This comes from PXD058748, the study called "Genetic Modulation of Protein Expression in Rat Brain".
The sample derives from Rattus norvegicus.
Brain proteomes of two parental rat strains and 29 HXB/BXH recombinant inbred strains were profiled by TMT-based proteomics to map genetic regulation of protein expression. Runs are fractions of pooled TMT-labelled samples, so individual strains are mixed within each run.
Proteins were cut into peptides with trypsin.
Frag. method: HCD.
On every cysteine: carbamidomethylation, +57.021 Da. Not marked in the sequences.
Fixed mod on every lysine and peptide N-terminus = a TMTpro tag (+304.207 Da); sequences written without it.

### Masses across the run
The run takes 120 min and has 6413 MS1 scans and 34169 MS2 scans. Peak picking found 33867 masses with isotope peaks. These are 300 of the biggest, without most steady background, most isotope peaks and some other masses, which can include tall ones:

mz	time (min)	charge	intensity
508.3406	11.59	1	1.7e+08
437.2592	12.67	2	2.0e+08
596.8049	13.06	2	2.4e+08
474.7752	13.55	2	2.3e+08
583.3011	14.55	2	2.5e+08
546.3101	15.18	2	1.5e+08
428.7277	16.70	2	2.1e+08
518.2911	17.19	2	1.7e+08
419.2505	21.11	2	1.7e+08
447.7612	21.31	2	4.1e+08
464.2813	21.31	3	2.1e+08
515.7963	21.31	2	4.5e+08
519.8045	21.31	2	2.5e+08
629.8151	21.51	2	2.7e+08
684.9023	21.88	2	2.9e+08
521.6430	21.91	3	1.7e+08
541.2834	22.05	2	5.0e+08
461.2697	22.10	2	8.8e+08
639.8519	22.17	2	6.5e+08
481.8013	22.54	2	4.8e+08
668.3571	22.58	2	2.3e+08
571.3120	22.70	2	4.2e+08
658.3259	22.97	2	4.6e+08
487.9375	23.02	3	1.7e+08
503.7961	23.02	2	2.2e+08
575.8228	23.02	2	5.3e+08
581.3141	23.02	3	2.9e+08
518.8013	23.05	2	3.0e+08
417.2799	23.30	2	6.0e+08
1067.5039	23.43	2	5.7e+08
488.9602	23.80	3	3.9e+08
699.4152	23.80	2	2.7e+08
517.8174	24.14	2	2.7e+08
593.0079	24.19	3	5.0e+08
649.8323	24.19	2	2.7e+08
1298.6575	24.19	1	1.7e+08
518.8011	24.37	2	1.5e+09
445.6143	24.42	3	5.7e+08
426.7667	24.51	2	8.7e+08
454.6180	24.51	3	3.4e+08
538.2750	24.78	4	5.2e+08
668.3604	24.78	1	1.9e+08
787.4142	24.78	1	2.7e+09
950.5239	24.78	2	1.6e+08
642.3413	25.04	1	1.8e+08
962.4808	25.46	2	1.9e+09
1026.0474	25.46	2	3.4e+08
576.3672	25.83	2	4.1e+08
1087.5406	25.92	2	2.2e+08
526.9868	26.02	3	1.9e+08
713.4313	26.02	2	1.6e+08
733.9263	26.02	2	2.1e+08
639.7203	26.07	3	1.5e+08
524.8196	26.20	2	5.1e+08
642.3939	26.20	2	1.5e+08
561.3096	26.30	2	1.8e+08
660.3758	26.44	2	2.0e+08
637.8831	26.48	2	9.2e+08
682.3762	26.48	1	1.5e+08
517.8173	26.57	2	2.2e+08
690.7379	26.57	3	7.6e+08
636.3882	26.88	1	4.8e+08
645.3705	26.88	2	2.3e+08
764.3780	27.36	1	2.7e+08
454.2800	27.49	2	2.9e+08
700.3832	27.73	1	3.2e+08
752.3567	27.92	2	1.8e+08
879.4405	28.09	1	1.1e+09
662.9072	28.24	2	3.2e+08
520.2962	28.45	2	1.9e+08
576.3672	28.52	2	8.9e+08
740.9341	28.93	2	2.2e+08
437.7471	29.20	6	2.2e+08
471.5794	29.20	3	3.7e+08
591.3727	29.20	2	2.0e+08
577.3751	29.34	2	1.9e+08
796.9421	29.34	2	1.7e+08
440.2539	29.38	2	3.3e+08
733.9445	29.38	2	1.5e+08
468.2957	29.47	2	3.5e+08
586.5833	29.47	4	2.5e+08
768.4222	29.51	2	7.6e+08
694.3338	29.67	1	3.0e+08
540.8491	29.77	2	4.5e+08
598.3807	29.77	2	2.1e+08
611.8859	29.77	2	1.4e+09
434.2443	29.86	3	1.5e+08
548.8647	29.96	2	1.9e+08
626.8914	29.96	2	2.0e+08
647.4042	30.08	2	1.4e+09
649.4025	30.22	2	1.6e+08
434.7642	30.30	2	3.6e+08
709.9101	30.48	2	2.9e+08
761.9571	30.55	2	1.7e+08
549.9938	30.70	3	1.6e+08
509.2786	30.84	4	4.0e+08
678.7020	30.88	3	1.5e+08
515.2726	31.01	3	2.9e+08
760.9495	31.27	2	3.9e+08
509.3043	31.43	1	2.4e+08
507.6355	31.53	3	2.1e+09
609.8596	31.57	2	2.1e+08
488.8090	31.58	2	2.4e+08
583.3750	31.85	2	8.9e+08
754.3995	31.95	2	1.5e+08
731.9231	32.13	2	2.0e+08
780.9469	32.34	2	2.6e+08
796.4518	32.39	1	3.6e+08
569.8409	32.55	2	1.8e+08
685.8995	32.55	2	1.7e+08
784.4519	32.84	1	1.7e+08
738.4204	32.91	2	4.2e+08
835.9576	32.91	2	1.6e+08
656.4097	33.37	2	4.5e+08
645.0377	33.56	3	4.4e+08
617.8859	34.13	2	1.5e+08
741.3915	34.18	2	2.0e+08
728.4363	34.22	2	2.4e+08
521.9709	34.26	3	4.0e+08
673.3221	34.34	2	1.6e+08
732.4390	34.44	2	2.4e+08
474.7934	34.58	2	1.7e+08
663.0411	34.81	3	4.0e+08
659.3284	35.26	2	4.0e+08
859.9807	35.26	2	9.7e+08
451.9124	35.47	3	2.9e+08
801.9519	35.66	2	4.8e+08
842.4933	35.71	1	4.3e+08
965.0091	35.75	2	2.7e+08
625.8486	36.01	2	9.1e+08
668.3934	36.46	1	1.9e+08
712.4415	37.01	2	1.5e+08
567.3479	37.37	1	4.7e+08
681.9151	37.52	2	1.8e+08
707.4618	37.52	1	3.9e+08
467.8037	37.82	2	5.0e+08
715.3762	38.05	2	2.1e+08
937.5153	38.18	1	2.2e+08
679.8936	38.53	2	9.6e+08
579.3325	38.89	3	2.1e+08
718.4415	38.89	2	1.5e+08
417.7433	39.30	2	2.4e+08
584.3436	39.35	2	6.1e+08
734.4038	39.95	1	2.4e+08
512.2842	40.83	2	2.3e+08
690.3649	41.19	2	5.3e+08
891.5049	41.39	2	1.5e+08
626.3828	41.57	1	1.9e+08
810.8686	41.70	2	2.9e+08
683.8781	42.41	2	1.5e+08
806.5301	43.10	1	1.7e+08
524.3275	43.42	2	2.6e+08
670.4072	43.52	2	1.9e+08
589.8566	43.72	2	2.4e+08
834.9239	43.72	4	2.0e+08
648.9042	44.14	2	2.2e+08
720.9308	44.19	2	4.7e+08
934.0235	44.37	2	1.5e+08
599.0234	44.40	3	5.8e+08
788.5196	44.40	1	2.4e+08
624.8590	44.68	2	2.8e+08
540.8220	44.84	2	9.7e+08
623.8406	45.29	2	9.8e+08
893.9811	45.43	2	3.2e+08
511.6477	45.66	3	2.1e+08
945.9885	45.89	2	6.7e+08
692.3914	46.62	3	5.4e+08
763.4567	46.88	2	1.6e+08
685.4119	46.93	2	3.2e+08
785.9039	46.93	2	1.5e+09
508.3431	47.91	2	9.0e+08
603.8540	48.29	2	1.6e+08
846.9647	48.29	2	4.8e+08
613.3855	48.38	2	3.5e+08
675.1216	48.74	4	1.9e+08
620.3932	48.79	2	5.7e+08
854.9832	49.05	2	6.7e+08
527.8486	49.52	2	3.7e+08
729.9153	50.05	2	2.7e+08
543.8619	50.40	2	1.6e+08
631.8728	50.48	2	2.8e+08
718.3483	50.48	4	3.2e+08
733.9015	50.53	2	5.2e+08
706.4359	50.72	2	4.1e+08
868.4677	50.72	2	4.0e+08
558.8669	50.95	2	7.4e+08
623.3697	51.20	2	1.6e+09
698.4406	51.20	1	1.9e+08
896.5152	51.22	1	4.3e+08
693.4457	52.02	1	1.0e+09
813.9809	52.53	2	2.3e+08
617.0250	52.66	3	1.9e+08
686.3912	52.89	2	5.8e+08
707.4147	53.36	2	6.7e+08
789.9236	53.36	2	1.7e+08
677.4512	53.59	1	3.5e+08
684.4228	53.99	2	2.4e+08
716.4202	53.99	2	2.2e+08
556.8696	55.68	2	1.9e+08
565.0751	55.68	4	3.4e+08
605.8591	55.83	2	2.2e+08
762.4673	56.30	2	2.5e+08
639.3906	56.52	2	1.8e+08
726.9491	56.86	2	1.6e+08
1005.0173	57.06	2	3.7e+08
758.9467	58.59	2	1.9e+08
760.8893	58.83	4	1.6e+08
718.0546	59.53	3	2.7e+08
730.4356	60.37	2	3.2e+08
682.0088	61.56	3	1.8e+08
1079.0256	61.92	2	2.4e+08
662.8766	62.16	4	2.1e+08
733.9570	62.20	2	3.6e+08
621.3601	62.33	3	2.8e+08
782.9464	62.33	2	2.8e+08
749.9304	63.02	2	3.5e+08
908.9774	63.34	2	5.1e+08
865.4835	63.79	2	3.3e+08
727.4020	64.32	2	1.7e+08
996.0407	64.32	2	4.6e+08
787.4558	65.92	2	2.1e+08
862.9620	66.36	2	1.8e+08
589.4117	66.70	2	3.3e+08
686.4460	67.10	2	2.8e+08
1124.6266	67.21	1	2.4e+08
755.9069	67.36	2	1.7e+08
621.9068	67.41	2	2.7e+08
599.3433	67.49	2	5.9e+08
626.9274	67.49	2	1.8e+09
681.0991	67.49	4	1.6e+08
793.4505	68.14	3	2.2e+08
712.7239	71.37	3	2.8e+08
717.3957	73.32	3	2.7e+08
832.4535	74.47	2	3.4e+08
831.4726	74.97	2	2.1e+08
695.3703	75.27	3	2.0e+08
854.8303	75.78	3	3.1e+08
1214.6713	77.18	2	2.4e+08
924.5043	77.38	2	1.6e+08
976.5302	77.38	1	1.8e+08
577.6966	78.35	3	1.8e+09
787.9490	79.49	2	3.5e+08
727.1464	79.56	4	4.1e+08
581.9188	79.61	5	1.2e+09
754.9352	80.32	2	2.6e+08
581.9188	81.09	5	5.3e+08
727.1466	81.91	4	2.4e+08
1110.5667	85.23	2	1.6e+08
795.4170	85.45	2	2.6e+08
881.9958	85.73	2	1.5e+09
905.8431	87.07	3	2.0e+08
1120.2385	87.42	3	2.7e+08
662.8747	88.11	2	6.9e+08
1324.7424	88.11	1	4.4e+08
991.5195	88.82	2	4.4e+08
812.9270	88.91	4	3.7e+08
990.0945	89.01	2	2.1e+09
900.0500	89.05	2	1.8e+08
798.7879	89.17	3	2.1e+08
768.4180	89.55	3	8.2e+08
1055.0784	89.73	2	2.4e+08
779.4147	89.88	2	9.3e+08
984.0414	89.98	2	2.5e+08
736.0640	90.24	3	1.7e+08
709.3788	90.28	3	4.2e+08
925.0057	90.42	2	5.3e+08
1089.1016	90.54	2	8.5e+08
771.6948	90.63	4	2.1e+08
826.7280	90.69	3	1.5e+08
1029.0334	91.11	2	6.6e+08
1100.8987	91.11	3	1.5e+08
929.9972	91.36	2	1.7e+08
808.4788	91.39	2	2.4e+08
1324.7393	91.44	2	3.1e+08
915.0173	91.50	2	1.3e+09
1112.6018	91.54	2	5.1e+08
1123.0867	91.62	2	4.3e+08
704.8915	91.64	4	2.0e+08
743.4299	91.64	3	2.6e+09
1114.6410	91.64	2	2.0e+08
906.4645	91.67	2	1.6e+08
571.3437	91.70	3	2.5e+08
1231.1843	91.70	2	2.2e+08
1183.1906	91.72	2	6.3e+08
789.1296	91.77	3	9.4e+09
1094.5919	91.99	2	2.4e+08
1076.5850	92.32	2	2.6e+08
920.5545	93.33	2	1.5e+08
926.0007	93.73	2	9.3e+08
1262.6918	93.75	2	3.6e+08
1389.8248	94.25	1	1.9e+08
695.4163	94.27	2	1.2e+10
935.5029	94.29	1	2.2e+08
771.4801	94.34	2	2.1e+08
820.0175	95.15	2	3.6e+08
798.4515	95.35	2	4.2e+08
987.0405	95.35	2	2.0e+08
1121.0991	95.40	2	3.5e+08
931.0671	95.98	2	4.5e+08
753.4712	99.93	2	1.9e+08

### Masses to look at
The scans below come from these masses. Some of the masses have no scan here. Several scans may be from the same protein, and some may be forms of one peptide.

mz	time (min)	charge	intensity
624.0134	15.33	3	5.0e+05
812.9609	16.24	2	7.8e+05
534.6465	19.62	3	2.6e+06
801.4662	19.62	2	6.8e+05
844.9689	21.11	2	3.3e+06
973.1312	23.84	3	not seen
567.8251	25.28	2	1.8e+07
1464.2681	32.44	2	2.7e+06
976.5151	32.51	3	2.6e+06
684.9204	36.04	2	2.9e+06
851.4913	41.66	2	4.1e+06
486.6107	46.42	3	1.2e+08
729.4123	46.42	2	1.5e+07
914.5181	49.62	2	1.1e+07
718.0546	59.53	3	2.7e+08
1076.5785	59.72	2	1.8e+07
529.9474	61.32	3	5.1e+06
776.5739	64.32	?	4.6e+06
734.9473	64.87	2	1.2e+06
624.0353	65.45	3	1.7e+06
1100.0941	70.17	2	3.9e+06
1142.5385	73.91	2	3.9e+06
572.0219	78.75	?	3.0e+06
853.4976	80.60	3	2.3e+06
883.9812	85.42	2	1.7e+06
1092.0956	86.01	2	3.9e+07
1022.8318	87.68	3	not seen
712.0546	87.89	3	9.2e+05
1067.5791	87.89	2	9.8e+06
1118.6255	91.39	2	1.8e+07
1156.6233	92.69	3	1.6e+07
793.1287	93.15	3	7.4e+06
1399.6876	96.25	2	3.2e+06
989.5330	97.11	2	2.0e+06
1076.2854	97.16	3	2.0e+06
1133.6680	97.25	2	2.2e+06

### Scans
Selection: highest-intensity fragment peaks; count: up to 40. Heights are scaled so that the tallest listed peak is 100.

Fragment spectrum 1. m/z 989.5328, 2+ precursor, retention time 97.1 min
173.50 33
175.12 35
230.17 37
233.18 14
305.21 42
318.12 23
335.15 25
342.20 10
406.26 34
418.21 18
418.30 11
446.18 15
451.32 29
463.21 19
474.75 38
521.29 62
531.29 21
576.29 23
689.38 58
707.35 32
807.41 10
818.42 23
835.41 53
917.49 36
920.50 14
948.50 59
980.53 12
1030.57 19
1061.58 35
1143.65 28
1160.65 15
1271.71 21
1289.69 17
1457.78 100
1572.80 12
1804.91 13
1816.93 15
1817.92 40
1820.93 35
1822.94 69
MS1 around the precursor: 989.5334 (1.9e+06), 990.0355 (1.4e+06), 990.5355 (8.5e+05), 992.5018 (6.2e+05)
Suggested sequence: TDGEQLIVEILQCR - almost certain
Matched peaks: 175.12 -> y1; 335.15 -> y2; 463.21 -> y3; 576.29 -> y4; 689.38 -> y5; 818.42 -> y6; 917.49 -> y7; 1030.57 -> y8; 1143.65 -> y9; 1271.71 -> y10; 1457.78 -> y12; 1572.80 -> y13; 406.26 -> b1; 521.29 -> b2; 707.35 -> b4; 835.41 -> b5; 948.50 -> b6; 1061.58 -> b7; 1160.65 -> b8; 1289.69 -> b9; 318.12 -> y2-NH3; 446.18 -> y3-NH3; 807.41 -> a5; 920.50 -> a6; 980.53 -> parent-H2O 2+; 342.20 -> IVE internal; 305.21 -> intact tag

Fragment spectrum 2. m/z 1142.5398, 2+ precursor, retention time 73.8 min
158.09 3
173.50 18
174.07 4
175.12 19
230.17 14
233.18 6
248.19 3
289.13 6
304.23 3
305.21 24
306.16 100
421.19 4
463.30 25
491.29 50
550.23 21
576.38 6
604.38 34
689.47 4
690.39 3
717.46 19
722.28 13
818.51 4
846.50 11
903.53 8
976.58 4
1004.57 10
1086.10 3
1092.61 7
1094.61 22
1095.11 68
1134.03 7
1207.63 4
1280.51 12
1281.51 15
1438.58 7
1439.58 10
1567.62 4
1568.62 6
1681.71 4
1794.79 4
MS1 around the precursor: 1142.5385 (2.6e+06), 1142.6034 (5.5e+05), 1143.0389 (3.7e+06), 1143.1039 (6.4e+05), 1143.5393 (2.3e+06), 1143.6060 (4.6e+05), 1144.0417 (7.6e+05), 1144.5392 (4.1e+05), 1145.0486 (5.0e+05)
Suggested sequence: WLLEGTPSSASEGDEDMR - almost certain
Matched peaks: 175.12 -> y1; 306.16 -> y2; 421.19 -> y3; 550.23 -> y4; 722.28 -> y6; 1280.51 -> y12; 1438.58 -> y14; 1567.62 -> y15; 491.29 -> b1; 604.38 -> b2; 717.46 -> b3; 846.50 -> b4; 903.53 -> b5; 1004.57 -> b6; 158.09 -> y1-NH3; 289.13 -> y2-NH3; 463.30 -> a1; 576.38 -> a2; 689.47 -> a3; 818.51 -> a4; 976.58 -> a6; 1134.03 -> parent-NH3 2+; 305.21 -> intact tag; 1281.51 -> y12 isotope; 1439.58 -> y14 isotope; 1568.62 -> y15 isotope

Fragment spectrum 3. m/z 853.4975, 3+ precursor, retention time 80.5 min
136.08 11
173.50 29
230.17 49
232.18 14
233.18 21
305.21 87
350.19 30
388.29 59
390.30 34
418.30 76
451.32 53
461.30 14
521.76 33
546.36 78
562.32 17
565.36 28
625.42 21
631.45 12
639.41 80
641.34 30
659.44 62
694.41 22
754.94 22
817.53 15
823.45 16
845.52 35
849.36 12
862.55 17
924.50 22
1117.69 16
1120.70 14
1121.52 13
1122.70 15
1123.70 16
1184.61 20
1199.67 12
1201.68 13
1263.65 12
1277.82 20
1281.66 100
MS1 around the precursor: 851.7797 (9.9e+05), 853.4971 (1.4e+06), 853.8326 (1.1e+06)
Suggested sequence: IQLWKPPYTEENK - almost certain
Matched peaks: 451.32 -> y1; 565.36 -> y2; 694.41 -> y3; 823.45 -> y4; 924.50 -> y5; 1184.61 -> y7; 1281.66 -> y8; 641.34 -> y8 2+; 418.30 -> b1; 546.36 -> b2; 659.44 -> b3; 845.52 -> b4; 1277.82 -> b5; 639.41 -> b5 2+; 1263.65 -> y8-H2O; 390.30 -> a1; 631.45 -> a3; 817.53 -> a4; 136.08 -> immonium Y; 305.21 -> intact tag

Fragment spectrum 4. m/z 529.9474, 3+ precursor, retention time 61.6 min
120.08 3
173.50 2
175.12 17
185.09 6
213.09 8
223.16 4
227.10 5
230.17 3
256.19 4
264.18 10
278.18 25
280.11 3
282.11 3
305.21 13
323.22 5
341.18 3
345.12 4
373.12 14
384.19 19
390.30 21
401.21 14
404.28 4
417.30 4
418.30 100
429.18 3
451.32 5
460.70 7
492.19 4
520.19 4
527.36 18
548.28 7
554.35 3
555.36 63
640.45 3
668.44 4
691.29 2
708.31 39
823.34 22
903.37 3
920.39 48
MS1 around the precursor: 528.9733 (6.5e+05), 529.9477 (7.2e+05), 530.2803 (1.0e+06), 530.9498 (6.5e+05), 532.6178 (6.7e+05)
Suggested sequence: IHIPDCFPER - almost certain
Matched peaks: 175.12 -> y1; 401.21 -> y3; 548.28 -> y4; 708.31 -> y5; 823.34 -> y6; 920.39 -> y7; 460.70 -> y7 2+; 418.30 -> b1; 555.36 -> b2; 278.18 -> b2 2+; 668.44 -> b3; 384.19 -> y3-NH3; 691.29 -> y5-NH3; 903.37 -> y7-NH3; 390.30 -> a1; 527.36 -> a2; 640.45 -> a3; 185.09 -> PD-CO internal; 213.09 -> PD internal; 227.10 -> PE internal; 373.12 -> PDC internal; 520.19 -> PDCF internal; 120.08 -> immonium F; 305.21 -> intact tag

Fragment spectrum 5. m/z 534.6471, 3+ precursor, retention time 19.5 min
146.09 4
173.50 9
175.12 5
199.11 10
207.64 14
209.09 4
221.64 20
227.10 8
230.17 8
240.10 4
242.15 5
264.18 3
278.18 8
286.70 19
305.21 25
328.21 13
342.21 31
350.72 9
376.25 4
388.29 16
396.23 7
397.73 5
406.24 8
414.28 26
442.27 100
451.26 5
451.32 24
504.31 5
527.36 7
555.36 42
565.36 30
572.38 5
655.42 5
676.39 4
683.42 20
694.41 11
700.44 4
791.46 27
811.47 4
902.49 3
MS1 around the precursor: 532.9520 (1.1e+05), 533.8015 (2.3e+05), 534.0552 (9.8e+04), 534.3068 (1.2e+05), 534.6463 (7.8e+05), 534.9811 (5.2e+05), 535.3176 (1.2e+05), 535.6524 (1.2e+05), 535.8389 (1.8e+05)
Suggested sequence: HLQQPENK - almost certain
Matched peaks: 451.32 -> y1; 565.36 -> y2; 694.41 -> y3; 791.46 -> y4; 396.23 -> y4 2+; 442.27 -> b1; 221.64 -> b1 2+; 555.36 -> b2; 278.18 -> b2 2+; 683.42 -> b3; 342.21 -> b3 2+; 811.47 -> b4; 406.24 -> b4 2+; 676.39 -> y3-H2O; 902.49 -> y5-NH3; 451.26 -> y5-H2O 2+; 397.73 -> b4-NH3 2+; 414.28 -> a1; 527.36 -> a2; 655.42 -> a3; 199.11 -> PE-CO internal; 209.09 -> PE-H2O internal; 227.10 -> PE internal; 242.15 -> LQ internal; 305.21 -> intact tag

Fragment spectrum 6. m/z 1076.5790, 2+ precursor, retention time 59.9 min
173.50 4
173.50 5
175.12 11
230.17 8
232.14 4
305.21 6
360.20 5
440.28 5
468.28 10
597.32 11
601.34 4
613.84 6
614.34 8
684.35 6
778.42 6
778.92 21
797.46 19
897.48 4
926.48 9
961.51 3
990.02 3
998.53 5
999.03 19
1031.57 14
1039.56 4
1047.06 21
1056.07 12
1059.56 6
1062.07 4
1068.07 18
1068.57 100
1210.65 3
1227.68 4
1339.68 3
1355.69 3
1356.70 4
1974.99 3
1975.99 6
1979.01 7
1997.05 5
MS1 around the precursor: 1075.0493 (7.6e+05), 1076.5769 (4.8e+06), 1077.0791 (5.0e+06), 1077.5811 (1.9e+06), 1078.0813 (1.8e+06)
Suggested sequence: YESLELCRPVLQQGR - almost certain
Matched peaks: 175.12 -> y1; 232.14 -> y2; 360.20 -> y3; 601.34 -> y5; 797.46 -> y7; 613.84 -> y10 2+; 778.42 -> y13 2+; 468.28 -> b1; 597.32 -> b2; 684.35 -> b3; 926.48 -> b5; 1039.56 -> b6; 1355.69 -> b8; 440.28 -> a1; 1068.07 -> parent-NH3 2+; 305.21 -> intact tag; 614.34 -> y10 2+ isotope; 1356.70 -> b8 isotope

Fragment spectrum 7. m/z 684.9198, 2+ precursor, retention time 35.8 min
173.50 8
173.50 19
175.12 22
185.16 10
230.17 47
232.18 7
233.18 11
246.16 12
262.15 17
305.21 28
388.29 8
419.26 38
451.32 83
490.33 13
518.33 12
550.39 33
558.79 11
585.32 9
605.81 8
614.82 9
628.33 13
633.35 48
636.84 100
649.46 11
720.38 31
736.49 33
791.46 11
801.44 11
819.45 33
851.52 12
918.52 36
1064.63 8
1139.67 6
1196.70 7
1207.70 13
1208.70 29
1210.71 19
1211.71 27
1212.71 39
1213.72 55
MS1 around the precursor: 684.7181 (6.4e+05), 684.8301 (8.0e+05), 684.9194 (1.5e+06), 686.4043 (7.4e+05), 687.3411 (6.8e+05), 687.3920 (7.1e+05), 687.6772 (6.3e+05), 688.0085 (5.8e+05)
Suggested sequence: NVDSVVK - almost certain
Matched peaks: 451.32 -> y1; 550.39 -> y2; 649.46 -> y3; 736.49 -> y4; 851.52 -> y5; 419.26 -> b1; 518.33 -> b2; 633.35 -> b3; 720.38 -> b4; 819.45 -> b5; 918.52 -> b6; 801.44 -> b5-H2O; 490.33 -> a2; 791.46 -> a5; 305.21 -> intact tag

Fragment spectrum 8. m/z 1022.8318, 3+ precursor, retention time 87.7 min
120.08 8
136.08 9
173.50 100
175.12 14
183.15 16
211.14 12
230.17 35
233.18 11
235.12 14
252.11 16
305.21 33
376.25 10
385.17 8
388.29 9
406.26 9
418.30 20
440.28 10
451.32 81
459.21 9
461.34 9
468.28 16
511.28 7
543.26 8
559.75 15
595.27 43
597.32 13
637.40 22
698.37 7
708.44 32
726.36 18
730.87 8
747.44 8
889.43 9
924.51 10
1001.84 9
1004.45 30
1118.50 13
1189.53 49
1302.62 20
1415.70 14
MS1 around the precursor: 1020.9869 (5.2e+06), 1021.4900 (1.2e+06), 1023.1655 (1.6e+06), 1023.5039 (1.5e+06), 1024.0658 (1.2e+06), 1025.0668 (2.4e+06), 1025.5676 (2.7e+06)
Suggested sequence: YEEYDNAIITMM(+15.99)NHPTDAWK - about even; alternatively YEEYDNAIITM(+15.99)MNHPTDAWK - about even
Too few site-determining ions to place the modification firmly.
Matched peaks for the first candidate: 451.32 -> y1; 637.40 -> y2; 708.44 -> y3; 924.51 -> y5; 511.28 -> y6 2+; 468.28 -> b1; 597.32 -> b2; 726.36 -> b3; 889.43 -> b4; 1004.45 -> b5; 1118.50 -> b6; 1189.53 -> b7; 1302.62 -> b8; 1415.70 -> b9; 440.28 -> a1; 698.37 -> a3; 235.12 -> HP internal; 252.11 -> NH internal; 385.17 -> PTDA internal; 136.08 -> immonium Y; 305.21 -> intact tag

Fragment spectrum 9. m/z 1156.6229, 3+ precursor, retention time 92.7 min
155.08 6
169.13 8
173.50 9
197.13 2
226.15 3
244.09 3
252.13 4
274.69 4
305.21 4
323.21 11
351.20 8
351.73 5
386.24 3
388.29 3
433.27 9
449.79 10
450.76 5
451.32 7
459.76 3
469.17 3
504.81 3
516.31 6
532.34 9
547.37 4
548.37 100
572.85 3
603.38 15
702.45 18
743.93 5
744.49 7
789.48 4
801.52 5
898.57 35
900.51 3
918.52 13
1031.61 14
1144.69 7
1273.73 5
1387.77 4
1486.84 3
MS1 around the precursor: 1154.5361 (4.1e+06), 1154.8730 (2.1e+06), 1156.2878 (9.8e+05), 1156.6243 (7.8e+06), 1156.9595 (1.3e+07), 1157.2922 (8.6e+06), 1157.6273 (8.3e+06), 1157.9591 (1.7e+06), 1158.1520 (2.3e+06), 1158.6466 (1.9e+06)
Suggested sequence: QVAVSELLENVGQVNEQDGGAQPGPVPK - almost certain
Matched peaks: 451.32 -> y1; 548.37 -> y2; 274.69 -> y2 2+; 744.49 -> y4; 801.52 -> y5; 898.57 -> y6; 449.79 -> y6 2+; 433.27 -> b1; 532.34 -> b2; 603.38 -> b3; 702.45 -> b4; 789.48 -> b5; 918.52 -> b6; 1031.61 -> b7; 1144.69 -> b8; 1273.73 -> b9; 1387.77 -> b10; 1486.84 -> b11; 900.51 -> b6-H2O; 155.08 -> PG internal; 169.13 -> PV-CO internal; 197.13 -> PV internal; 244.09 -> EN internal; 252.13 -> PGP internal; 351.20 -> PGPV internal; 305.21 -> intact tag

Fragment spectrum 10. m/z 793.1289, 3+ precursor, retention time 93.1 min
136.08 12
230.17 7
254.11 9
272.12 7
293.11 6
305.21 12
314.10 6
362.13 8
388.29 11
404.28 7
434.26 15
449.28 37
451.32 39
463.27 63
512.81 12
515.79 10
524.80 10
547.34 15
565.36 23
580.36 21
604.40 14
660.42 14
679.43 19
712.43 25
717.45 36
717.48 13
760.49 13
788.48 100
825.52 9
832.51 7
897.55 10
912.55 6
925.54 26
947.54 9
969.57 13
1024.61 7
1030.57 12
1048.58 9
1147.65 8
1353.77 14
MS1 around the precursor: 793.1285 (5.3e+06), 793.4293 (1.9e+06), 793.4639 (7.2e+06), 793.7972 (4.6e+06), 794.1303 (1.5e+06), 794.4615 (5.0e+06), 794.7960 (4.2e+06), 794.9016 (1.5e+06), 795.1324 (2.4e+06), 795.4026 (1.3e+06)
Suggested sequence: ELLGAHVPSSLGSLFNK - almost certain
Matched peaks: 451.32 -> y1; 565.36 -> y2; 712.43 -> y3; 825.52 -> y4; 912.55 -> y5; 969.57 -> y6; 1353.77 -> y10; 434.26 -> b1; 547.34 -> b2; 660.42 -> b3; 717.45 -> b4; 788.48 -> b5; 925.54 -> b6; 463.27 -> b6 2+; 1024.61 -> b7; 512.81 -> b7 2+; 760.49 -> a5; 897.55 -> a6; 254.11 -> PSS-H2O internal; 272.12 -> PSS internal; 305.21 -> intact tag

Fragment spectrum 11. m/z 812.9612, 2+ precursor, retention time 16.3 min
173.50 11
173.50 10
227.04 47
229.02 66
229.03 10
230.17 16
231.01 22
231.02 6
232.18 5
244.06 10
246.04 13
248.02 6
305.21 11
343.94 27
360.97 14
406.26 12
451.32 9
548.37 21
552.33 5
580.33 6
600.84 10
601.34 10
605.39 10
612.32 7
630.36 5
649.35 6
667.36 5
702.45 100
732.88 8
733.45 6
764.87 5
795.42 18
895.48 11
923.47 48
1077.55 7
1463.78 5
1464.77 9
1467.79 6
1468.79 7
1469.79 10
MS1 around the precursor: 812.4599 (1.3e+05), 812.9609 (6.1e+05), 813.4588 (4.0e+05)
Suggested sequence: TSSSQQPGPK - almost certain
Matched peaks: 451.32 -> y1; 548.37 -> y2; 605.39 -> y3; 702.45 -> y4; 406.26 -> b1; 580.33 -> b3; 667.36 -> b4; 795.42 -> b5; 923.47 -> b6; 1077.55 -> b8; 649.35 -> b4-H2O; 552.33 -> a3; 895.48 -> a6; 305.21 -> intact tag

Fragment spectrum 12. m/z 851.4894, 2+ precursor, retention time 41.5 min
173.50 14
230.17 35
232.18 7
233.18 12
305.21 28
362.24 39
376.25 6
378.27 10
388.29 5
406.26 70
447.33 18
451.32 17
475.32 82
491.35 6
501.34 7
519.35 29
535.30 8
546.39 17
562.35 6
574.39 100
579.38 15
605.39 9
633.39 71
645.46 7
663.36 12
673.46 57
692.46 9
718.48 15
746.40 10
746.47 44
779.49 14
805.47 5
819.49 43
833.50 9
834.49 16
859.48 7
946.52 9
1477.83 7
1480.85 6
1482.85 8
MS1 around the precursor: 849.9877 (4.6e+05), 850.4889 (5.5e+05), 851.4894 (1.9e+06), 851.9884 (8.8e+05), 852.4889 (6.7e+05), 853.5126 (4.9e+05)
Suggested sequence: TEQM(+15.99)ISIQK - almost certain
Matched peaks: 451.32 -> y1; 579.38 -> y2; 692.46 -> y3; 779.49 -> y4; 406.26 -> b1; 535.30 -> b2; 663.36 -> b3; 562.35 -> y2-NH3; 746.40 -> b4-CH4SO; 859.48 -> b5-CH4SO; 946.52 -> b6-CH4SO; 378.27 -> a1; 819.49 -> parent-CH4SO 2+; 305.21 -> intact tag

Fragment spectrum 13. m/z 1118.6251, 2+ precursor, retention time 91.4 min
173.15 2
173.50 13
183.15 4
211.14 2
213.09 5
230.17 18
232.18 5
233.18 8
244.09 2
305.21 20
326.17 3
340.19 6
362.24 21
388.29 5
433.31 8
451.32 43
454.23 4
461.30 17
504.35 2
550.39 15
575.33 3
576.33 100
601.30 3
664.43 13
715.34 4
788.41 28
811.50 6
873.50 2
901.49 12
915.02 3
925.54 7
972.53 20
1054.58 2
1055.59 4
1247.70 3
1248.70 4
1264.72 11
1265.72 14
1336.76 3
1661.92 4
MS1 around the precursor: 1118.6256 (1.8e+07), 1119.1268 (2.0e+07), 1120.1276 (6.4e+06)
Suggested sequence: GVDPDLAPLENFNVK - almost certain
Matched peaks: 451.32 -> y1; 550.39 -> y2; 664.43 -> y3; 811.50 -> y4; 925.54 -> y5; 1054.58 -> y6; 1264.72 -> y8; 362.24 -> b1; 461.30 -> b2; 576.33 -> b3; 788.41 -> b5; 901.49 -> b6; 972.53 -> b7; 575.33 -> y7-H2O 2+; 1247.70 -> y8-NH3; 433.31 -> a2; 873.50 -> a6; 183.15 -> PL-CO internal; 211.14 -> PL internal; 213.09 -> DP internal; 244.09 -> EN internal; 326.17 -> PDL internal; 340.19 -> PLE internal; 454.23 -> PLEN internal; 601.30 -> PLENF internal; 715.34 -> PLENFN internal; 305.21 -> intact tag; 1248.70 -> y8-NH3 isotope; 1265.72 -> y8 isotope

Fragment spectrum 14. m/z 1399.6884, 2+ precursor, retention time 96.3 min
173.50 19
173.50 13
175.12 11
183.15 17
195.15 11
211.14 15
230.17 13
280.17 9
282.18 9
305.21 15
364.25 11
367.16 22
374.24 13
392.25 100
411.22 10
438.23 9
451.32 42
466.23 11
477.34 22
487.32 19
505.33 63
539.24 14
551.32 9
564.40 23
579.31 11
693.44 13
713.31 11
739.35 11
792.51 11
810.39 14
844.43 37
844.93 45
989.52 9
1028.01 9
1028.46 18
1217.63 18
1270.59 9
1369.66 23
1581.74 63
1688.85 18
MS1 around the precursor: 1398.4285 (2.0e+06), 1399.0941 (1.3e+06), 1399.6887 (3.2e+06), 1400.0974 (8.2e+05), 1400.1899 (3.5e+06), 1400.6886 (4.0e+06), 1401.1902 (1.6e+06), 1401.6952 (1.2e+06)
Suggested sequence: SLPSNGELDPDVLESMASLGCFR - almost certain
Matched peaks: 175.12 -> y1; 539.24 -> y4; 739.35 -> y6; 810.39 -> y7; 1028.46 -> y9; 1270.59 -> y11; 1369.66 -> y12; 1581.74 -> y14; 392.25 -> b1; 505.33 -> b2; 989.52 -> b7; 1217.63 -> b9; 487.32 -> b2-H2O; 364.25 -> a1; 477.34 -> a2; 183.15 -> LP-CO internal; 211.14 -> LP internal; 305.21 -> intact tag

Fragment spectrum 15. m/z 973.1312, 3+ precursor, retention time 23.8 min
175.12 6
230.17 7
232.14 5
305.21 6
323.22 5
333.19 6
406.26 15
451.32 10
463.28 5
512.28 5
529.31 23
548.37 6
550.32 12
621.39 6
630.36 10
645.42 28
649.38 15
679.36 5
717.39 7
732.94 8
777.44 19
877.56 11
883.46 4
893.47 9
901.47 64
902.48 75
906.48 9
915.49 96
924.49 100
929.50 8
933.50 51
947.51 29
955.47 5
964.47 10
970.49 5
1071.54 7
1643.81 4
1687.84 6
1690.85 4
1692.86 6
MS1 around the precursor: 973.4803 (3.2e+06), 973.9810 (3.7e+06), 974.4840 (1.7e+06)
Suggested sequence: ASSEHNGPMDGQNGAESSPDPPK - highly likely
Matched peaks: 451.32 -> y1; 548.37 -> y2; 645.42 -> y3; 323.22 -> y3 2+; 463.28 -> b2; 550.32 -> b3; 679.36 -> b4; 305.21 -> intact tag

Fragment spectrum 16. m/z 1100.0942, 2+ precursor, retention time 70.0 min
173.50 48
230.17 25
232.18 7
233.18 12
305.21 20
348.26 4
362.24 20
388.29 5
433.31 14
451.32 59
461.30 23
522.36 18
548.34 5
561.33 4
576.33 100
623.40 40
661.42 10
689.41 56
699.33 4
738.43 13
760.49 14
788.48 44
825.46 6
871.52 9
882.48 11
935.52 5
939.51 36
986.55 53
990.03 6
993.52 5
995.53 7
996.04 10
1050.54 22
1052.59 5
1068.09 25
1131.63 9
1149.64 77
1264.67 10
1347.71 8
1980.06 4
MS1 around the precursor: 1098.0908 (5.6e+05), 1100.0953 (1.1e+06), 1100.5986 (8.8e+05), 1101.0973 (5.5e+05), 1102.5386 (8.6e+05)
Suggested sequence: GVDIVM(+15.99)DPLGGSDTAK - almost certain
Matched peaks: 451.32 -> y1; 522.36 -> y2; 623.40 -> y3; 738.43 -> y4; 825.46 -> y5; 882.48 -> y6; 939.51 -> y7; 1052.59 -> y8; 1149.64 -> y9; 1264.67 -> y10; 362.24 -> b1; 461.30 -> b2; 576.33 -> b3; 689.41 -> b4; 788.48 -> b5; 935.52 -> b6; 1050.54 -> b7; 1131.63 -> y9-H2O; 1347.71 -> y11-CH4SO; 871.52 -> b6-CH4SO; 986.55 -> b7-CH4SO; 433.31 -> a2; 548.34 -> a3; 661.42 -> a4; 760.49 -> a5; 1068.09 -> parent-CH4SO 2+; 305.21 -> intact tag

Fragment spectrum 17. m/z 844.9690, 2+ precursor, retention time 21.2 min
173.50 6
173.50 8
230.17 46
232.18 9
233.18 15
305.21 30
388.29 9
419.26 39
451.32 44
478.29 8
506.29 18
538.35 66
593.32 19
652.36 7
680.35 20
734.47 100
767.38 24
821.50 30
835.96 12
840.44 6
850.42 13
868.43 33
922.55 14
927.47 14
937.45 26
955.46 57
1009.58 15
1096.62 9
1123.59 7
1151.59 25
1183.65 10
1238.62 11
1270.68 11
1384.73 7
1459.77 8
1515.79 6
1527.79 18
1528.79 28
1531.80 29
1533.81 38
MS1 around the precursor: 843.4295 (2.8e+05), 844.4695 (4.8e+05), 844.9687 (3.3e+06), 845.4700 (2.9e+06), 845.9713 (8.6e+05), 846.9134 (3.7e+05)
Suggested sequence: NSSSSTSPVSK - almost certain
Matched peaks: 451.32 -> y1; 538.35 -> y2; 734.47 -> y4; 821.50 -> y5; 922.55 -> y6; 1009.58 -> y7; 1096.62 -> y8; 1183.65 -> y9; 1270.68 -> y10; 419.26 -> b1; 506.29 -> b2; 593.32 -> b3; 680.35 -> b4; 767.38 -> b5; 868.43 -> b6; 955.46 -> b7; 1151.59 -> b9; 1238.62 -> b10; 850.42 -> b6-H2O; 937.45 -> b7-H2O; 478.29 -> a2; 652.36 -> a4; 840.44 -> a6; 927.47 -> a7; 1123.59 -> a9; 835.96 -> parent-H2O 2+; 305.21 -> intact tag

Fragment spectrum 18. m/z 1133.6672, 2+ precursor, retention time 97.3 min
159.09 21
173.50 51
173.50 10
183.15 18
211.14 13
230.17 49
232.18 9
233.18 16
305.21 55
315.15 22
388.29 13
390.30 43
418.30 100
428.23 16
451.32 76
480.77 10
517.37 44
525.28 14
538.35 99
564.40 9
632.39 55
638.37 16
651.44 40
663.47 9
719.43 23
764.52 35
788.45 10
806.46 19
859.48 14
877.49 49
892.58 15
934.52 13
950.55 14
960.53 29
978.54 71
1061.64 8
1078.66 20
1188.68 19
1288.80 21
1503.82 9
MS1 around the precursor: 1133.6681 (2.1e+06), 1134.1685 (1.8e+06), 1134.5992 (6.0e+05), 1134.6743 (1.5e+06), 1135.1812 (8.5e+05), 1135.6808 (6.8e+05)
Suggested sequence: LVDSSATPIWQLISK - almost certain
Matched peaks: 451.32 -> y1; 538.35 -> y2; 651.44 -> y3; 764.52 -> y4; 892.58 -> y5; 1078.66 -> y6; 1288.80 -> y8; 418.30 -> b1; 517.37 -> b2; 632.39 -> b3; 719.43 -> b4; 806.46 -> b5; 877.49 -> b6; 978.54 -> b7; 1188.68 -> b9; 788.45 -> b5-H2O; 859.48 -> b6-H2O; 960.53 -> b7-H2O; 390.30 -> a1; 950.55 -> a7; 183.15 -> PI-CO internal; 211.14 -> PI internal; 315.15 -> WQ internal; 428.23 -> IWQ internal; 525.28 -> PIWQ internal; 638.37 -> PIWQL internal; 159.09 -> immonium W; 305.21 -> intact tag

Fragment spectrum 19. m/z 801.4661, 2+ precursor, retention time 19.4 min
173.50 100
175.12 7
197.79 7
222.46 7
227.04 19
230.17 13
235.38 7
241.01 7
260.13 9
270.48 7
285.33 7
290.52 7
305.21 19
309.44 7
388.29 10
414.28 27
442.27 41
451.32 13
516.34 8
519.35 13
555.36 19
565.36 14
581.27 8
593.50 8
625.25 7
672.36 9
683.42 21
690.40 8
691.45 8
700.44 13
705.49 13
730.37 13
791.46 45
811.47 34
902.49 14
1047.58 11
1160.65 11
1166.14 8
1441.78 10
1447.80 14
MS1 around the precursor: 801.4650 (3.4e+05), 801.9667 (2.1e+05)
Same neutral mass as scan 5, in a different charge state and at about the same time. Recurring here: scan 5's b1, b2, b3, b4, y1, y2 and y4.
Suggested sequence: HLQQPENK - almost certain
Matched peaks: 451.32 -> y1; 565.36 -> y2; 791.46 -> y4; 1047.58 -> y6; 1160.65 -> y7; 442.27 -> b1; 555.36 -> b2; 683.42 -> b3; 811.47 -> b4; 902.49 -> y5-NH3; 414.28 -> a1; 305.21 -> intact tag

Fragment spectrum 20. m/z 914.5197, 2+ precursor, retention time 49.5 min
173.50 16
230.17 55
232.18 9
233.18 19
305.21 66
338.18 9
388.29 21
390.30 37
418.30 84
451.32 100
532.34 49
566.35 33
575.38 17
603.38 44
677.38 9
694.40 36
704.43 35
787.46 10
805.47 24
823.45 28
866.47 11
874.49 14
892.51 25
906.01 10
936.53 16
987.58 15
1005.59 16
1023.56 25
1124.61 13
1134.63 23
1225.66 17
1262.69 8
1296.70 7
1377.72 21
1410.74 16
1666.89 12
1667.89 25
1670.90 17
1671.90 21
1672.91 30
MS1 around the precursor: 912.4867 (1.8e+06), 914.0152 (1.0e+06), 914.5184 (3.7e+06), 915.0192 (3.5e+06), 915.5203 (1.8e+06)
Suggested sequence: LNATTSLEQDK - almost certain
Matched peaks: 451.32 -> y1; 566.35 -> y2; 694.40 -> y3; 823.45 -> y4; 936.53 -> y5; 1023.56 -> y6; 1124.61 -> y7; 1225.66 -> y8; 1296.70 -> y9; 1410.74 -> y10; 418.30 -> b1; 532.34 -> b2; 603.38 -> b3; 704.43 -> b4; 805.47 -> b5; 892.51 -> b6; 1005.59 -> b7; 1134.63 -> b8; 1262.69 -> b9; 1377.72 -> b10; 677.38 -> y3-NH3; 787.46 -> b5-H2O; 874.49 -> b6-H2O; 987.58 -> b7-H2O; 390.30 -> a1; 575.38 -> a3; 906.01 -> parent-NH3 2+; 305.21 -> intact tag

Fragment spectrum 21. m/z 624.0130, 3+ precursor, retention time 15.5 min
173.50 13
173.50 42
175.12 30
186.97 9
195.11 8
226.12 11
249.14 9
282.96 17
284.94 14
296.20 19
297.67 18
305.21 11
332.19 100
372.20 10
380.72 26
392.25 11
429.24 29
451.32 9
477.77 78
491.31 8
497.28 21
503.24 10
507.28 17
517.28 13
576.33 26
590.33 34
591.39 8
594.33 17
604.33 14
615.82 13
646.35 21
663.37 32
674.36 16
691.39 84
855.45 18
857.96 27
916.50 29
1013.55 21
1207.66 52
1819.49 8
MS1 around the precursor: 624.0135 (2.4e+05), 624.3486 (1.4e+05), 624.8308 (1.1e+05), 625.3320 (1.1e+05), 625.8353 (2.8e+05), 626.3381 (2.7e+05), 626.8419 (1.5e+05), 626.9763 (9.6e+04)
Suggested sequence: SRDPPPPQPPPPQR - almost certain
Matched peaks: 175.12 -> y1; 497.28 -> y4; 249.14 -> y4 2+; 594.33 -> y5; 297.67 -> y5 2+; 691.39 -> y6; 916.50 -> y8; 1013.55 -> y9; 507.28 -> y9 2+; 1207.66 -> y11; 604.33 -> y11 2+; 392.25 -> b1; 663.37 -> b3; 332.19 -> b3 2+; 380.72 -> b4 2+; 429.24 -> b5 2+; 477.77 -> b6 2+; 590.33 -> b8 2+; 674.36 -> y6-NH3; 646.35 -> b3-NH3; 372.20 -> b4-NH3 2+; 195.11 -> PP internal; 226.12 -> PQ internal; 517.28 -> PPPPQ internal; 305.21 -> intact tag

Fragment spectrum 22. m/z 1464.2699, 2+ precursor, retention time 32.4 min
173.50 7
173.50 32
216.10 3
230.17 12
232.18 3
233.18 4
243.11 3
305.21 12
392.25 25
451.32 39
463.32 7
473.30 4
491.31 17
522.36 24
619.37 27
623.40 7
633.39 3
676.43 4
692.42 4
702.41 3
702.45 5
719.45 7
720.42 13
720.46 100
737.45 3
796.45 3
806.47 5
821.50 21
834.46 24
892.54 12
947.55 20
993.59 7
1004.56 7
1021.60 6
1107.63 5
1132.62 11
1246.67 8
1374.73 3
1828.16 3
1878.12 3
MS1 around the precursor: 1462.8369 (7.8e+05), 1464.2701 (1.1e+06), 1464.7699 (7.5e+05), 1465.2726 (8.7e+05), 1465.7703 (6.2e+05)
Suggested sequence: SVQTNLGQNQGSSSQNTATPTAK - almost certain
Matched peaks: 451.32 -> y1; 522.36 -> y2; 623.40 -> y3; 720.46 -> y4; 821.50 -> y5; 892.54 -> y6; 993.59 -> y7; 1107.63 -> y8; 392.25 -> b1; 491.31 -> b2; 619.37 -> b3; 720.42 -> b4; 834.46 -> b5; 947.55 -> b6; 1004.56 -> b7; 1132.62 -> b8; 1246.67 -> b9; 1374.73 -> b10; 702.45 -> y4-H2O; 473.30 -> b2-H2O; 702.41 -> b4-H2O; 463.32 -> a2; 692.42 -> a4; 806.47 -> a5; 216.10 -> TN internal; 243.11 -> QN internal; 305.21 -> intact tag

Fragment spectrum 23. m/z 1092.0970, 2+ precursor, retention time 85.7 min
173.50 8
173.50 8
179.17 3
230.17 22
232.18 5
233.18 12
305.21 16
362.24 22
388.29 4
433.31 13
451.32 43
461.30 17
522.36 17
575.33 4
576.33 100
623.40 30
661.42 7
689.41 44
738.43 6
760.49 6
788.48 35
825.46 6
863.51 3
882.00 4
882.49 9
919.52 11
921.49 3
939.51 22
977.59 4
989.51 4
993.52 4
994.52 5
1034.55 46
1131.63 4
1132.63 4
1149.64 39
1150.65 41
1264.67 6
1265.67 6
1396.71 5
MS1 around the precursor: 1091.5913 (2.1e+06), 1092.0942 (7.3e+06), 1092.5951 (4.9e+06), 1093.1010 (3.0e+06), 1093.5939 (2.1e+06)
Compared with scan 16, this peptide measures about 15.99 Da lighter. The peaks in common include scan 16's y2, y3, y4, y5, y6, y7, y9 and y10. Moved by the same mass: that scan's b6 to 919.52, b7 to 1034.55.
Suggested sequence: GVDIVMDPLGGSDTAK - almost certain
Matched peaks: 451.32 -> y1; 522.36 -> y2; 623.40 -> y3; 738.43 -> y4; 825.46 -> y5; 882.49 -> y6; 939.51 -> y7; 1149.64 -> y9; 575.33 -> y9 2+; 1264.67 -> y10; 362.24 -> b1; 461.30 -> b2; 576.33 -> b3; 689.41 -> b4; 788.48 -> b5; 919.52 -> b6; 1034.55 -> b7; 1131.63 -> y9-H2O; 433.31 -> a2; 661.42 -> a4; 760.49 -> a5; 305.21 -> intact tag; 1132.63 -> y9-H2O isotope; 1150.65 -> y9 isotope; 1265.67 -> y10 isotope

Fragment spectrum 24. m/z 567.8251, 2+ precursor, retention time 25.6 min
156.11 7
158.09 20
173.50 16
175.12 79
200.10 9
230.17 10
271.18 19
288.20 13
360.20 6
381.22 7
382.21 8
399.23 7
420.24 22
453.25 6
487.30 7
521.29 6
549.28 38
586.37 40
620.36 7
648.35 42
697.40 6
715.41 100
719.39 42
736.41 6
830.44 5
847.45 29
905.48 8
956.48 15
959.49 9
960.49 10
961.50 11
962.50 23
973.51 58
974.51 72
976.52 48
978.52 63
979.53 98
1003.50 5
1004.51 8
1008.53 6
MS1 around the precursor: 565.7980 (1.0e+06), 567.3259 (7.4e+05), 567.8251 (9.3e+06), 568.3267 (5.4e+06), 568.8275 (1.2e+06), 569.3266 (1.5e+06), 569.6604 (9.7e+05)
Suggested sequence: DEVAQLR - almost certain
Matched peaks: 175.12 -> y1; 288.20 -> y2; 487.30 -> y4; 586.37 -> y5; 715.41 -> y6; 420.24 -> b1; 549.28 -> b2; 648.35 -> b3; 719.39 -> b4; 847.45 -> b5; 158.09 -> y1-NH3; 271.18 -> y2-NH3; 399.23 -> y3-NH3; 697.40 -> y6-H2O; 521.29 -> a2; 620.36 -> a3; 200.10 -> AQ internal

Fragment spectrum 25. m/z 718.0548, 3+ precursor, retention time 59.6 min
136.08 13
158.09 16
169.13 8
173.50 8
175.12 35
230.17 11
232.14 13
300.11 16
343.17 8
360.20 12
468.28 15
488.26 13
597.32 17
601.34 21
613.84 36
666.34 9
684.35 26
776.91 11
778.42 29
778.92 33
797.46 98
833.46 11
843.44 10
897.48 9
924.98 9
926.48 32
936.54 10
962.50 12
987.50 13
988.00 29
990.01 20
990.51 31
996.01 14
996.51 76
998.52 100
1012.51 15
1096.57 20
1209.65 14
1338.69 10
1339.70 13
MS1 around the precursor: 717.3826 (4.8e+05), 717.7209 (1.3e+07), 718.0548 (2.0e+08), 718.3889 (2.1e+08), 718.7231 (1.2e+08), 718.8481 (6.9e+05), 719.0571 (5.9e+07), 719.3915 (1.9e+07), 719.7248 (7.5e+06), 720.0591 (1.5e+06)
Same neutral mass as scan 6, at another charge and at about the same time. Shared peaks include that scan's b5, y1, y2, y3, y5, y7, y10 2+ and y13 2+.
Suggested sequence: YESLELCRPVLQQGR - almost certain
Matched peaks: 175.12 -> y1; 232.14 -> y2; 360.20 -> y3; 488.26 -> y4; 601.34 -> y5; 797.46 -> y7; 613.84 -> y10 2+; 778.42 -> y13 2+; 468.28 -> b1; 597.32 -> b2; 684.35 -> b3; 926.48 -> b5; 158.09 -> y1-NH3; 343.17 -> y3-NH3; 936.54 -> y8-NH3; 1096.57 -> y9-NH3; 1209.65 -> y10-NH3; 666.34 -> b3-H2O; 136.08 -> immonium Y; 778.92 -> y13 2+ isotope

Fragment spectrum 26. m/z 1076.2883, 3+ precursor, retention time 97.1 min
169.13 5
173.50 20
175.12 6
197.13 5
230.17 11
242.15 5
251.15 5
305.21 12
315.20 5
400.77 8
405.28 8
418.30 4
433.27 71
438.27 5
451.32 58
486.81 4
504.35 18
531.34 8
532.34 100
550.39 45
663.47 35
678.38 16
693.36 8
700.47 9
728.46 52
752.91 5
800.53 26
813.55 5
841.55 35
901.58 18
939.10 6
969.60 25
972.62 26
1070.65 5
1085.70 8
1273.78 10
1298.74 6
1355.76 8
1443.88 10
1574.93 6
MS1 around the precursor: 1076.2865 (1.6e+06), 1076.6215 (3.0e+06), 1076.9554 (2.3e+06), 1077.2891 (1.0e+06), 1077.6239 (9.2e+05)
Suggested sequence: QVPVLQTNNGPSLMGLSTIATHLVK - almost certain
Matched peaks: 451.32 -> y1; 550.39 -> y2; 663.47 -> y3; 800.53 -> y4; 400.77 -> y4 2+; 901.58 -> y5; 972.62 -> y6; 486.81 -> y6 2+; 1085.70 -> y7; 1273.78 -> y9; 1443.88 -> y11; 1574.93 -> y12; 433.27 -> b1; 532.34 -> b2; 728.46 -> b4; 841.55 -> b5; 969.60 -> b6; 1070.65 -> b7; 1298.74 -> b9; 1355.76 -> b10; 405.28 -> a1; 504.35 -> a2; 700.47 -> a4; 813.55 -> a5; 169.13 -> VP-CO internal; 197.13 -> VP internal; 242.15 -> LQ internal; 251.15 -> HL internal; 438.27 -> PVLQ internal; 305.21 -> intact tag

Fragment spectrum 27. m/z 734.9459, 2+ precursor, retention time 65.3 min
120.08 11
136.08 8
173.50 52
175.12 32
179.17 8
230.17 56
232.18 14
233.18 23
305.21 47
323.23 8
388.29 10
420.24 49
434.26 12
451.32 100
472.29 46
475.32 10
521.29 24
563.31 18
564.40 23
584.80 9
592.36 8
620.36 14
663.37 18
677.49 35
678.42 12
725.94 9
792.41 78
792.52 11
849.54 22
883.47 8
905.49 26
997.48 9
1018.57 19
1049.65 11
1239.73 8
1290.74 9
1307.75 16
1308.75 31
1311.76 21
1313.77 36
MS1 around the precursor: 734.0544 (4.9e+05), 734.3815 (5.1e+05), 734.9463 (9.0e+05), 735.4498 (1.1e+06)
Suggested sequence: DTVGDLLK - almost certain
Matched peaks: 451.32 -> y1; 564.40 -> y2; 677.49 -> y3; 792.52 -> y4; 849.54 -> y5; 1049.65 -> y7; 420.24 -> b1; 521.29 -> b2; 620.36 -> b3; 792.41 -> b5; 905.49 -> b6; 1018.57 -> b7; 592.36 -> a3; 725.94 -> parent-H2O 2+; 305.21 -> intact tag

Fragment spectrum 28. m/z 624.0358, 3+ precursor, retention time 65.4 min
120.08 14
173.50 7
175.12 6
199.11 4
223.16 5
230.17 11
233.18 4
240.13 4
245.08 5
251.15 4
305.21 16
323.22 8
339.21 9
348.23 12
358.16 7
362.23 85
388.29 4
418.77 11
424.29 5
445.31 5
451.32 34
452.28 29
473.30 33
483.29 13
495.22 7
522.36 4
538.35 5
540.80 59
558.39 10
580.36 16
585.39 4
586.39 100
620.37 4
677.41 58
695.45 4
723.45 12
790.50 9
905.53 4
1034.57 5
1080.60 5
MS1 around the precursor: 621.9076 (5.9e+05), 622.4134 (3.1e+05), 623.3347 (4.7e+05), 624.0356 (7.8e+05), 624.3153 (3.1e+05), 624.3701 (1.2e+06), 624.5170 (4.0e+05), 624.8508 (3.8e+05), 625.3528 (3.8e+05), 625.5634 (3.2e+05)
Suggested sequence: PALHIEDLPEK - almost certain
Matched peaks: 451.32 -> y1; 580.36 -> y2; 677.41 -> y3; 339.21 -> y3 2+; 790.50 -> y4; 905.53 -> y5; 1034.57 -> y6; 473.30 -> b2; 586.39 -> b3; 723.45 -> b4; 362.23 -> b4 2+; 418.77 -> b5 2+; 483.29 -> b6 2+; 1080.60 -> b7; 540.80 -> b7 2+; 445.31 -> a2; 558.39 -> a3; 695.45 -> a4; 223.16 -> LH-CO internal; 245.08 -> ED internal; 251.15 -> LH internal; 358.16 -> IED internal; 495.22 -> HIED internal; 305.21 -> intact tag

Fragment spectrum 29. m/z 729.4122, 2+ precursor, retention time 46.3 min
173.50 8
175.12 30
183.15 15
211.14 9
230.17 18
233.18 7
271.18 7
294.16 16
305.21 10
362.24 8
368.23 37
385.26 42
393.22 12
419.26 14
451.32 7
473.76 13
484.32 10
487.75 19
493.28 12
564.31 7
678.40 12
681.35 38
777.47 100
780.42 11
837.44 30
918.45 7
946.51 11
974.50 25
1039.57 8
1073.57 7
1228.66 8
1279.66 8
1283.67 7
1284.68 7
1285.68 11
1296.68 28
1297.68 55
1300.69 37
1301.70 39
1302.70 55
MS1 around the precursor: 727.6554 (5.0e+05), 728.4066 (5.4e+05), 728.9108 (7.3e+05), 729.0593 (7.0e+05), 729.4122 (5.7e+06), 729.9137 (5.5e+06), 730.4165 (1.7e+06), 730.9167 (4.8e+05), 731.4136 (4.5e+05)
Suggested sequence: NFDVGHVPIR - almost certain
Matched peaks: 175.12 -> y1; 385.26 -> y3; 484.32 -> y4; 678.40 -> y6; 777.47 -> y7; 1039.57 -> y9; 419.26 -> b1; 681.35 -> b3; 780.42 -> b4; 837.44 -> b5; 974.50 -> b6; 487.75 -> b6 2+; 1073.57 -> b7; 271.18 -> y2-NH3; 368.23 -> y3-NH3; 946.51 -> a6; 183.15 -> PI-CO internal; 211.14 -> PI internal; 294.16 -> VGH internal; 393.22 -> VGHV internal; 305.21 -> intact tag

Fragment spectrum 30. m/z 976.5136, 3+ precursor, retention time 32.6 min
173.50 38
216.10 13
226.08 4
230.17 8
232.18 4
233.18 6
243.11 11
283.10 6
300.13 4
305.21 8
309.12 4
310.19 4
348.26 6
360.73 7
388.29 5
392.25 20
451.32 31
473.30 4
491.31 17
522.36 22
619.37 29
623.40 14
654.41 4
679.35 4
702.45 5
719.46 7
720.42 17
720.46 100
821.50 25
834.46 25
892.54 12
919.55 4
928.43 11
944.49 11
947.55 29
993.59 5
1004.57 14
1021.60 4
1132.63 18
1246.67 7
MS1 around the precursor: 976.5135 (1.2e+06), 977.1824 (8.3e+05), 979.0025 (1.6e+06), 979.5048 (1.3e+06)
Same neutral mass as scan 22, at another charge and at about the same time. Shared peaks include scan 22's b9, y1, y2, y3, y4, y5, y6 and y7.
Suggested sequence: SVQTNLGQNQGSSSQNTATPTAK - almost certain
Matched peaks: 451.32 -> y1; 522.36 -> y2; 623.40 -> y3; 720.46 -> y4; 360.73 -> y4 2+; 821.50 -> y5; 892.54 -> y6; 993.59 -> y7; 392.25 -> b1; 491.31 -> b2; 619.37 -> b3; 720.42 -> b4; 834.46 -> b5; 947.55 -> b6; 1004.57 -> b7; 1132.63 -> b8; 1246.67 -> b9; 702.45 -> y4-H2O; 473.30 -> b2-H2O; 919.55 -> a6; 216.10 -> TN internal; 243.11 -> QN internal; 300.13 -> GQN internal; 305.21 -> intact tag

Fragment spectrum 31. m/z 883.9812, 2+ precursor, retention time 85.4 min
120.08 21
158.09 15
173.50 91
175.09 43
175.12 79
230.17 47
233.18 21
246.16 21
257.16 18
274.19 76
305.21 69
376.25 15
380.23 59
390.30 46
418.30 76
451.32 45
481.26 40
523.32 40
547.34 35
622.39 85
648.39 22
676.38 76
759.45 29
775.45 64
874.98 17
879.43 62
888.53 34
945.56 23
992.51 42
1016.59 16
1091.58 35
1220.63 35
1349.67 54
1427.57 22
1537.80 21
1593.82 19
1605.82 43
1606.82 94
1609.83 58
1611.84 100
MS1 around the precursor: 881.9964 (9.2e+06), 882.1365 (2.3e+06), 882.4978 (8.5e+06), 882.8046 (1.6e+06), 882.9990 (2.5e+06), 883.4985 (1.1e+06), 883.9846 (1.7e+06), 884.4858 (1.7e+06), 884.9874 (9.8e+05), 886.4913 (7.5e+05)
Suggested sequence: IEEVIGAGSFGEVR - almost certain
Matched peaks: 175.12 -> y1; 274.19 -> y2; 879.43 -> y9; 992.51 -> y10; 1091.58 -> y11; 1220.63 -> y12; 1349.67 -> y13; 418.30 -> b1; 547.34 -> b2; 676.38 -> b3; 775.45 -> b4; 888.53 -> b5; 945.56 -> b6; 1016.59 -> b7; 158.09 -> y1-NH3; 257.16 -> y2-NH3; 390.30 -> a1; 648.39 -> a3; 874.98 -> parent-H2O 2+; 120.08 -> immonium F; 305.21 -> intact tag

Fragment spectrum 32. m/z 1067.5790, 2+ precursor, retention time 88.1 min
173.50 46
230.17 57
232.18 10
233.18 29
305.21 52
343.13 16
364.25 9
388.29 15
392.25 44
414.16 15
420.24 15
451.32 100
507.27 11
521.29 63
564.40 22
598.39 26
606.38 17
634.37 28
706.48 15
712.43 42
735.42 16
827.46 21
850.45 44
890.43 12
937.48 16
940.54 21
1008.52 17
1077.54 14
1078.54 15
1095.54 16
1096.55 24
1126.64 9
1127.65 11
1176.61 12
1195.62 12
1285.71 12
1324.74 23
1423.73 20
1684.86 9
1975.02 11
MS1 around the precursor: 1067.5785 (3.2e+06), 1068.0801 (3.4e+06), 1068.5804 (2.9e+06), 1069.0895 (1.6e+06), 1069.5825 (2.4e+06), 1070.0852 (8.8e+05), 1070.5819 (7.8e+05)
Suggested sequence: SELTDSASVLDNFK - almost certain
Matched peaks: 451.32 -> y1; 598.39 -> y2; 712.43 -> y3; 827.46 -> y4; 940.54 -> y5; 1126.64 -> y7; 392.25 -> b1; 521.29 -> b2; 634.37 -> b3; 735.42 -> b4; 850.45 -> b5; 937.48 -> b6; 1008.52 -> b7; 1095.54 -> b8; 1077.54 -> b8-H2O; 1176.61 -> b9-H2O; 364.25 -> a1; 606.38 -> a3; 305.21 -> intact tag; 1078.54 -> b8-H2O isotope; 1127.65 -> y7 isotope

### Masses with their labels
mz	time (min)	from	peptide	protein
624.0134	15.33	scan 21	SRDPPPPQPPPPQR	Mvb12b
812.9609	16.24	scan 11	TSSSQQPGPK	Pclo
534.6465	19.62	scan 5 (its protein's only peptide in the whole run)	HLQQPENK	Gsdmd (rests on one peptide)
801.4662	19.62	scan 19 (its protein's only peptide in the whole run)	HLQQPENK	Gsdmd (rests on one peptide)
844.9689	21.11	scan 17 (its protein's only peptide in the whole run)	NSSSSTSPVSK	Apc (rests on one peptide)
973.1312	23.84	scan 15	ASSEHNGPMDGQNGAESSPDPPK	Hspa4l
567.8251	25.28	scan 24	DEVAQLR	Ldhb
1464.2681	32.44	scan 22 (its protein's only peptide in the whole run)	SVQTNLGQNQGSSSQNTATPTAK	Inf2 (rests on one peptide)
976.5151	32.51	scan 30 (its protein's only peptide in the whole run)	SVQTNLGQNQGSSSQNTATPTAK	Inf2 (rests on one peptide)
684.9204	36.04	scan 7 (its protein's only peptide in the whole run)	NVDSVVK	Iqgap2 (rests on one peptide)
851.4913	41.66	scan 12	TEQM(+15.99)ISIQK	Ngef
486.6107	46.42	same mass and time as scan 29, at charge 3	NFDVGHVPIR	Metap2
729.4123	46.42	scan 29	NFDVGHVPIR	Metap2
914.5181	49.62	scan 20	LNATTSLEQDK	Wfs1
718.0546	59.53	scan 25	YESLELCRPVLQQGR	Cltc
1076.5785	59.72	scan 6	YESLELCRPVLQQGR	Cltc
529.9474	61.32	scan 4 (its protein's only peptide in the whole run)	IHIPDCFPER	Kctd8 (rests on one peptide)
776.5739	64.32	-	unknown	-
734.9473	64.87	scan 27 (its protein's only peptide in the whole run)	DTVGDLLK	Rnasel (rests on one peptide)
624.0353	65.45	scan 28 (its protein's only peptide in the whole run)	PALHIEDLPEK	Gng11 (rests on one peptide)
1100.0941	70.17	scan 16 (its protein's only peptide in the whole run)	GVDIVM(+15.99)DPLGGSDTAK	Vat1 (rests on one peptide)
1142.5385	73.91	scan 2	WLLEGTPSSASEGDEDMR	Palm
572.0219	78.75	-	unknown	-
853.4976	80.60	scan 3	IQLWKPPYTEENK	Nub1
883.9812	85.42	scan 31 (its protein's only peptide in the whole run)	IEEVIGAGSFGEVR	Ephb6 (rests on one peptide)
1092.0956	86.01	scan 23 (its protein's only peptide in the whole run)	GVDIVMDPLGGSDTAK	Vat1 (rests on one peptide)
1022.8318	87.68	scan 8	YEEYDNAIITMM(+15.99)NHPTDAWK (site uncertain)	Cltc
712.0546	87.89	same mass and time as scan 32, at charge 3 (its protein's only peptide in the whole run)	SELTDSASVLDNFK	Strn (rests on one peptide)
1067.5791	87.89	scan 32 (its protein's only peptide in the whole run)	SELTDSASVLDNFK	Strn (rests on one peptide)
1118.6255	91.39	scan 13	GVDPDLAPLENFNVK	Daam2
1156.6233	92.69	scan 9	QVAVSELLENVGQVNEQDGGAQPGPVPK	Wfs1
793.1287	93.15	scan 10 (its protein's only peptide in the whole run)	ELLGAHVPSSLGSLFNK	Armcx3 (rests on one peptide)
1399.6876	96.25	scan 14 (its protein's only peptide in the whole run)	SLPSNGELDPDVLESMASLGCFR	Brsk1 (rests on one peptide)
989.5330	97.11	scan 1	TDGEQLIVEILQCR	Pclo
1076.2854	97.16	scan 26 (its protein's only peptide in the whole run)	QVPVLQTNNGPSLMGLSTIATHLVK	Eef1e1 (rests on one peptide)
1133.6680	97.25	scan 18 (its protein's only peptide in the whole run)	LVDSSATPIWQLISK	Ubl4a (rests on one peptide)

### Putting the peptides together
- Scans 1 and 11: 2 peptides of Protein piccolo (Pclo, Q9JKS6). These scans cover residues 319-328 and 4964-4977 of its 5085 residues.
- Scans 6, 8 and 25: 2 peptides of Clathrin heavy chain 1 (Cltc, P11442). These scans cover residues 430-444 and 1368-1387 of its 1675 residues.
- Scans 9 and 20: 2 peptides of Wolframin ER transmembrane glycoprotein (Wfs1, E9PT53). These scans cover residues 80-90 and 248-275 of its 943 residues.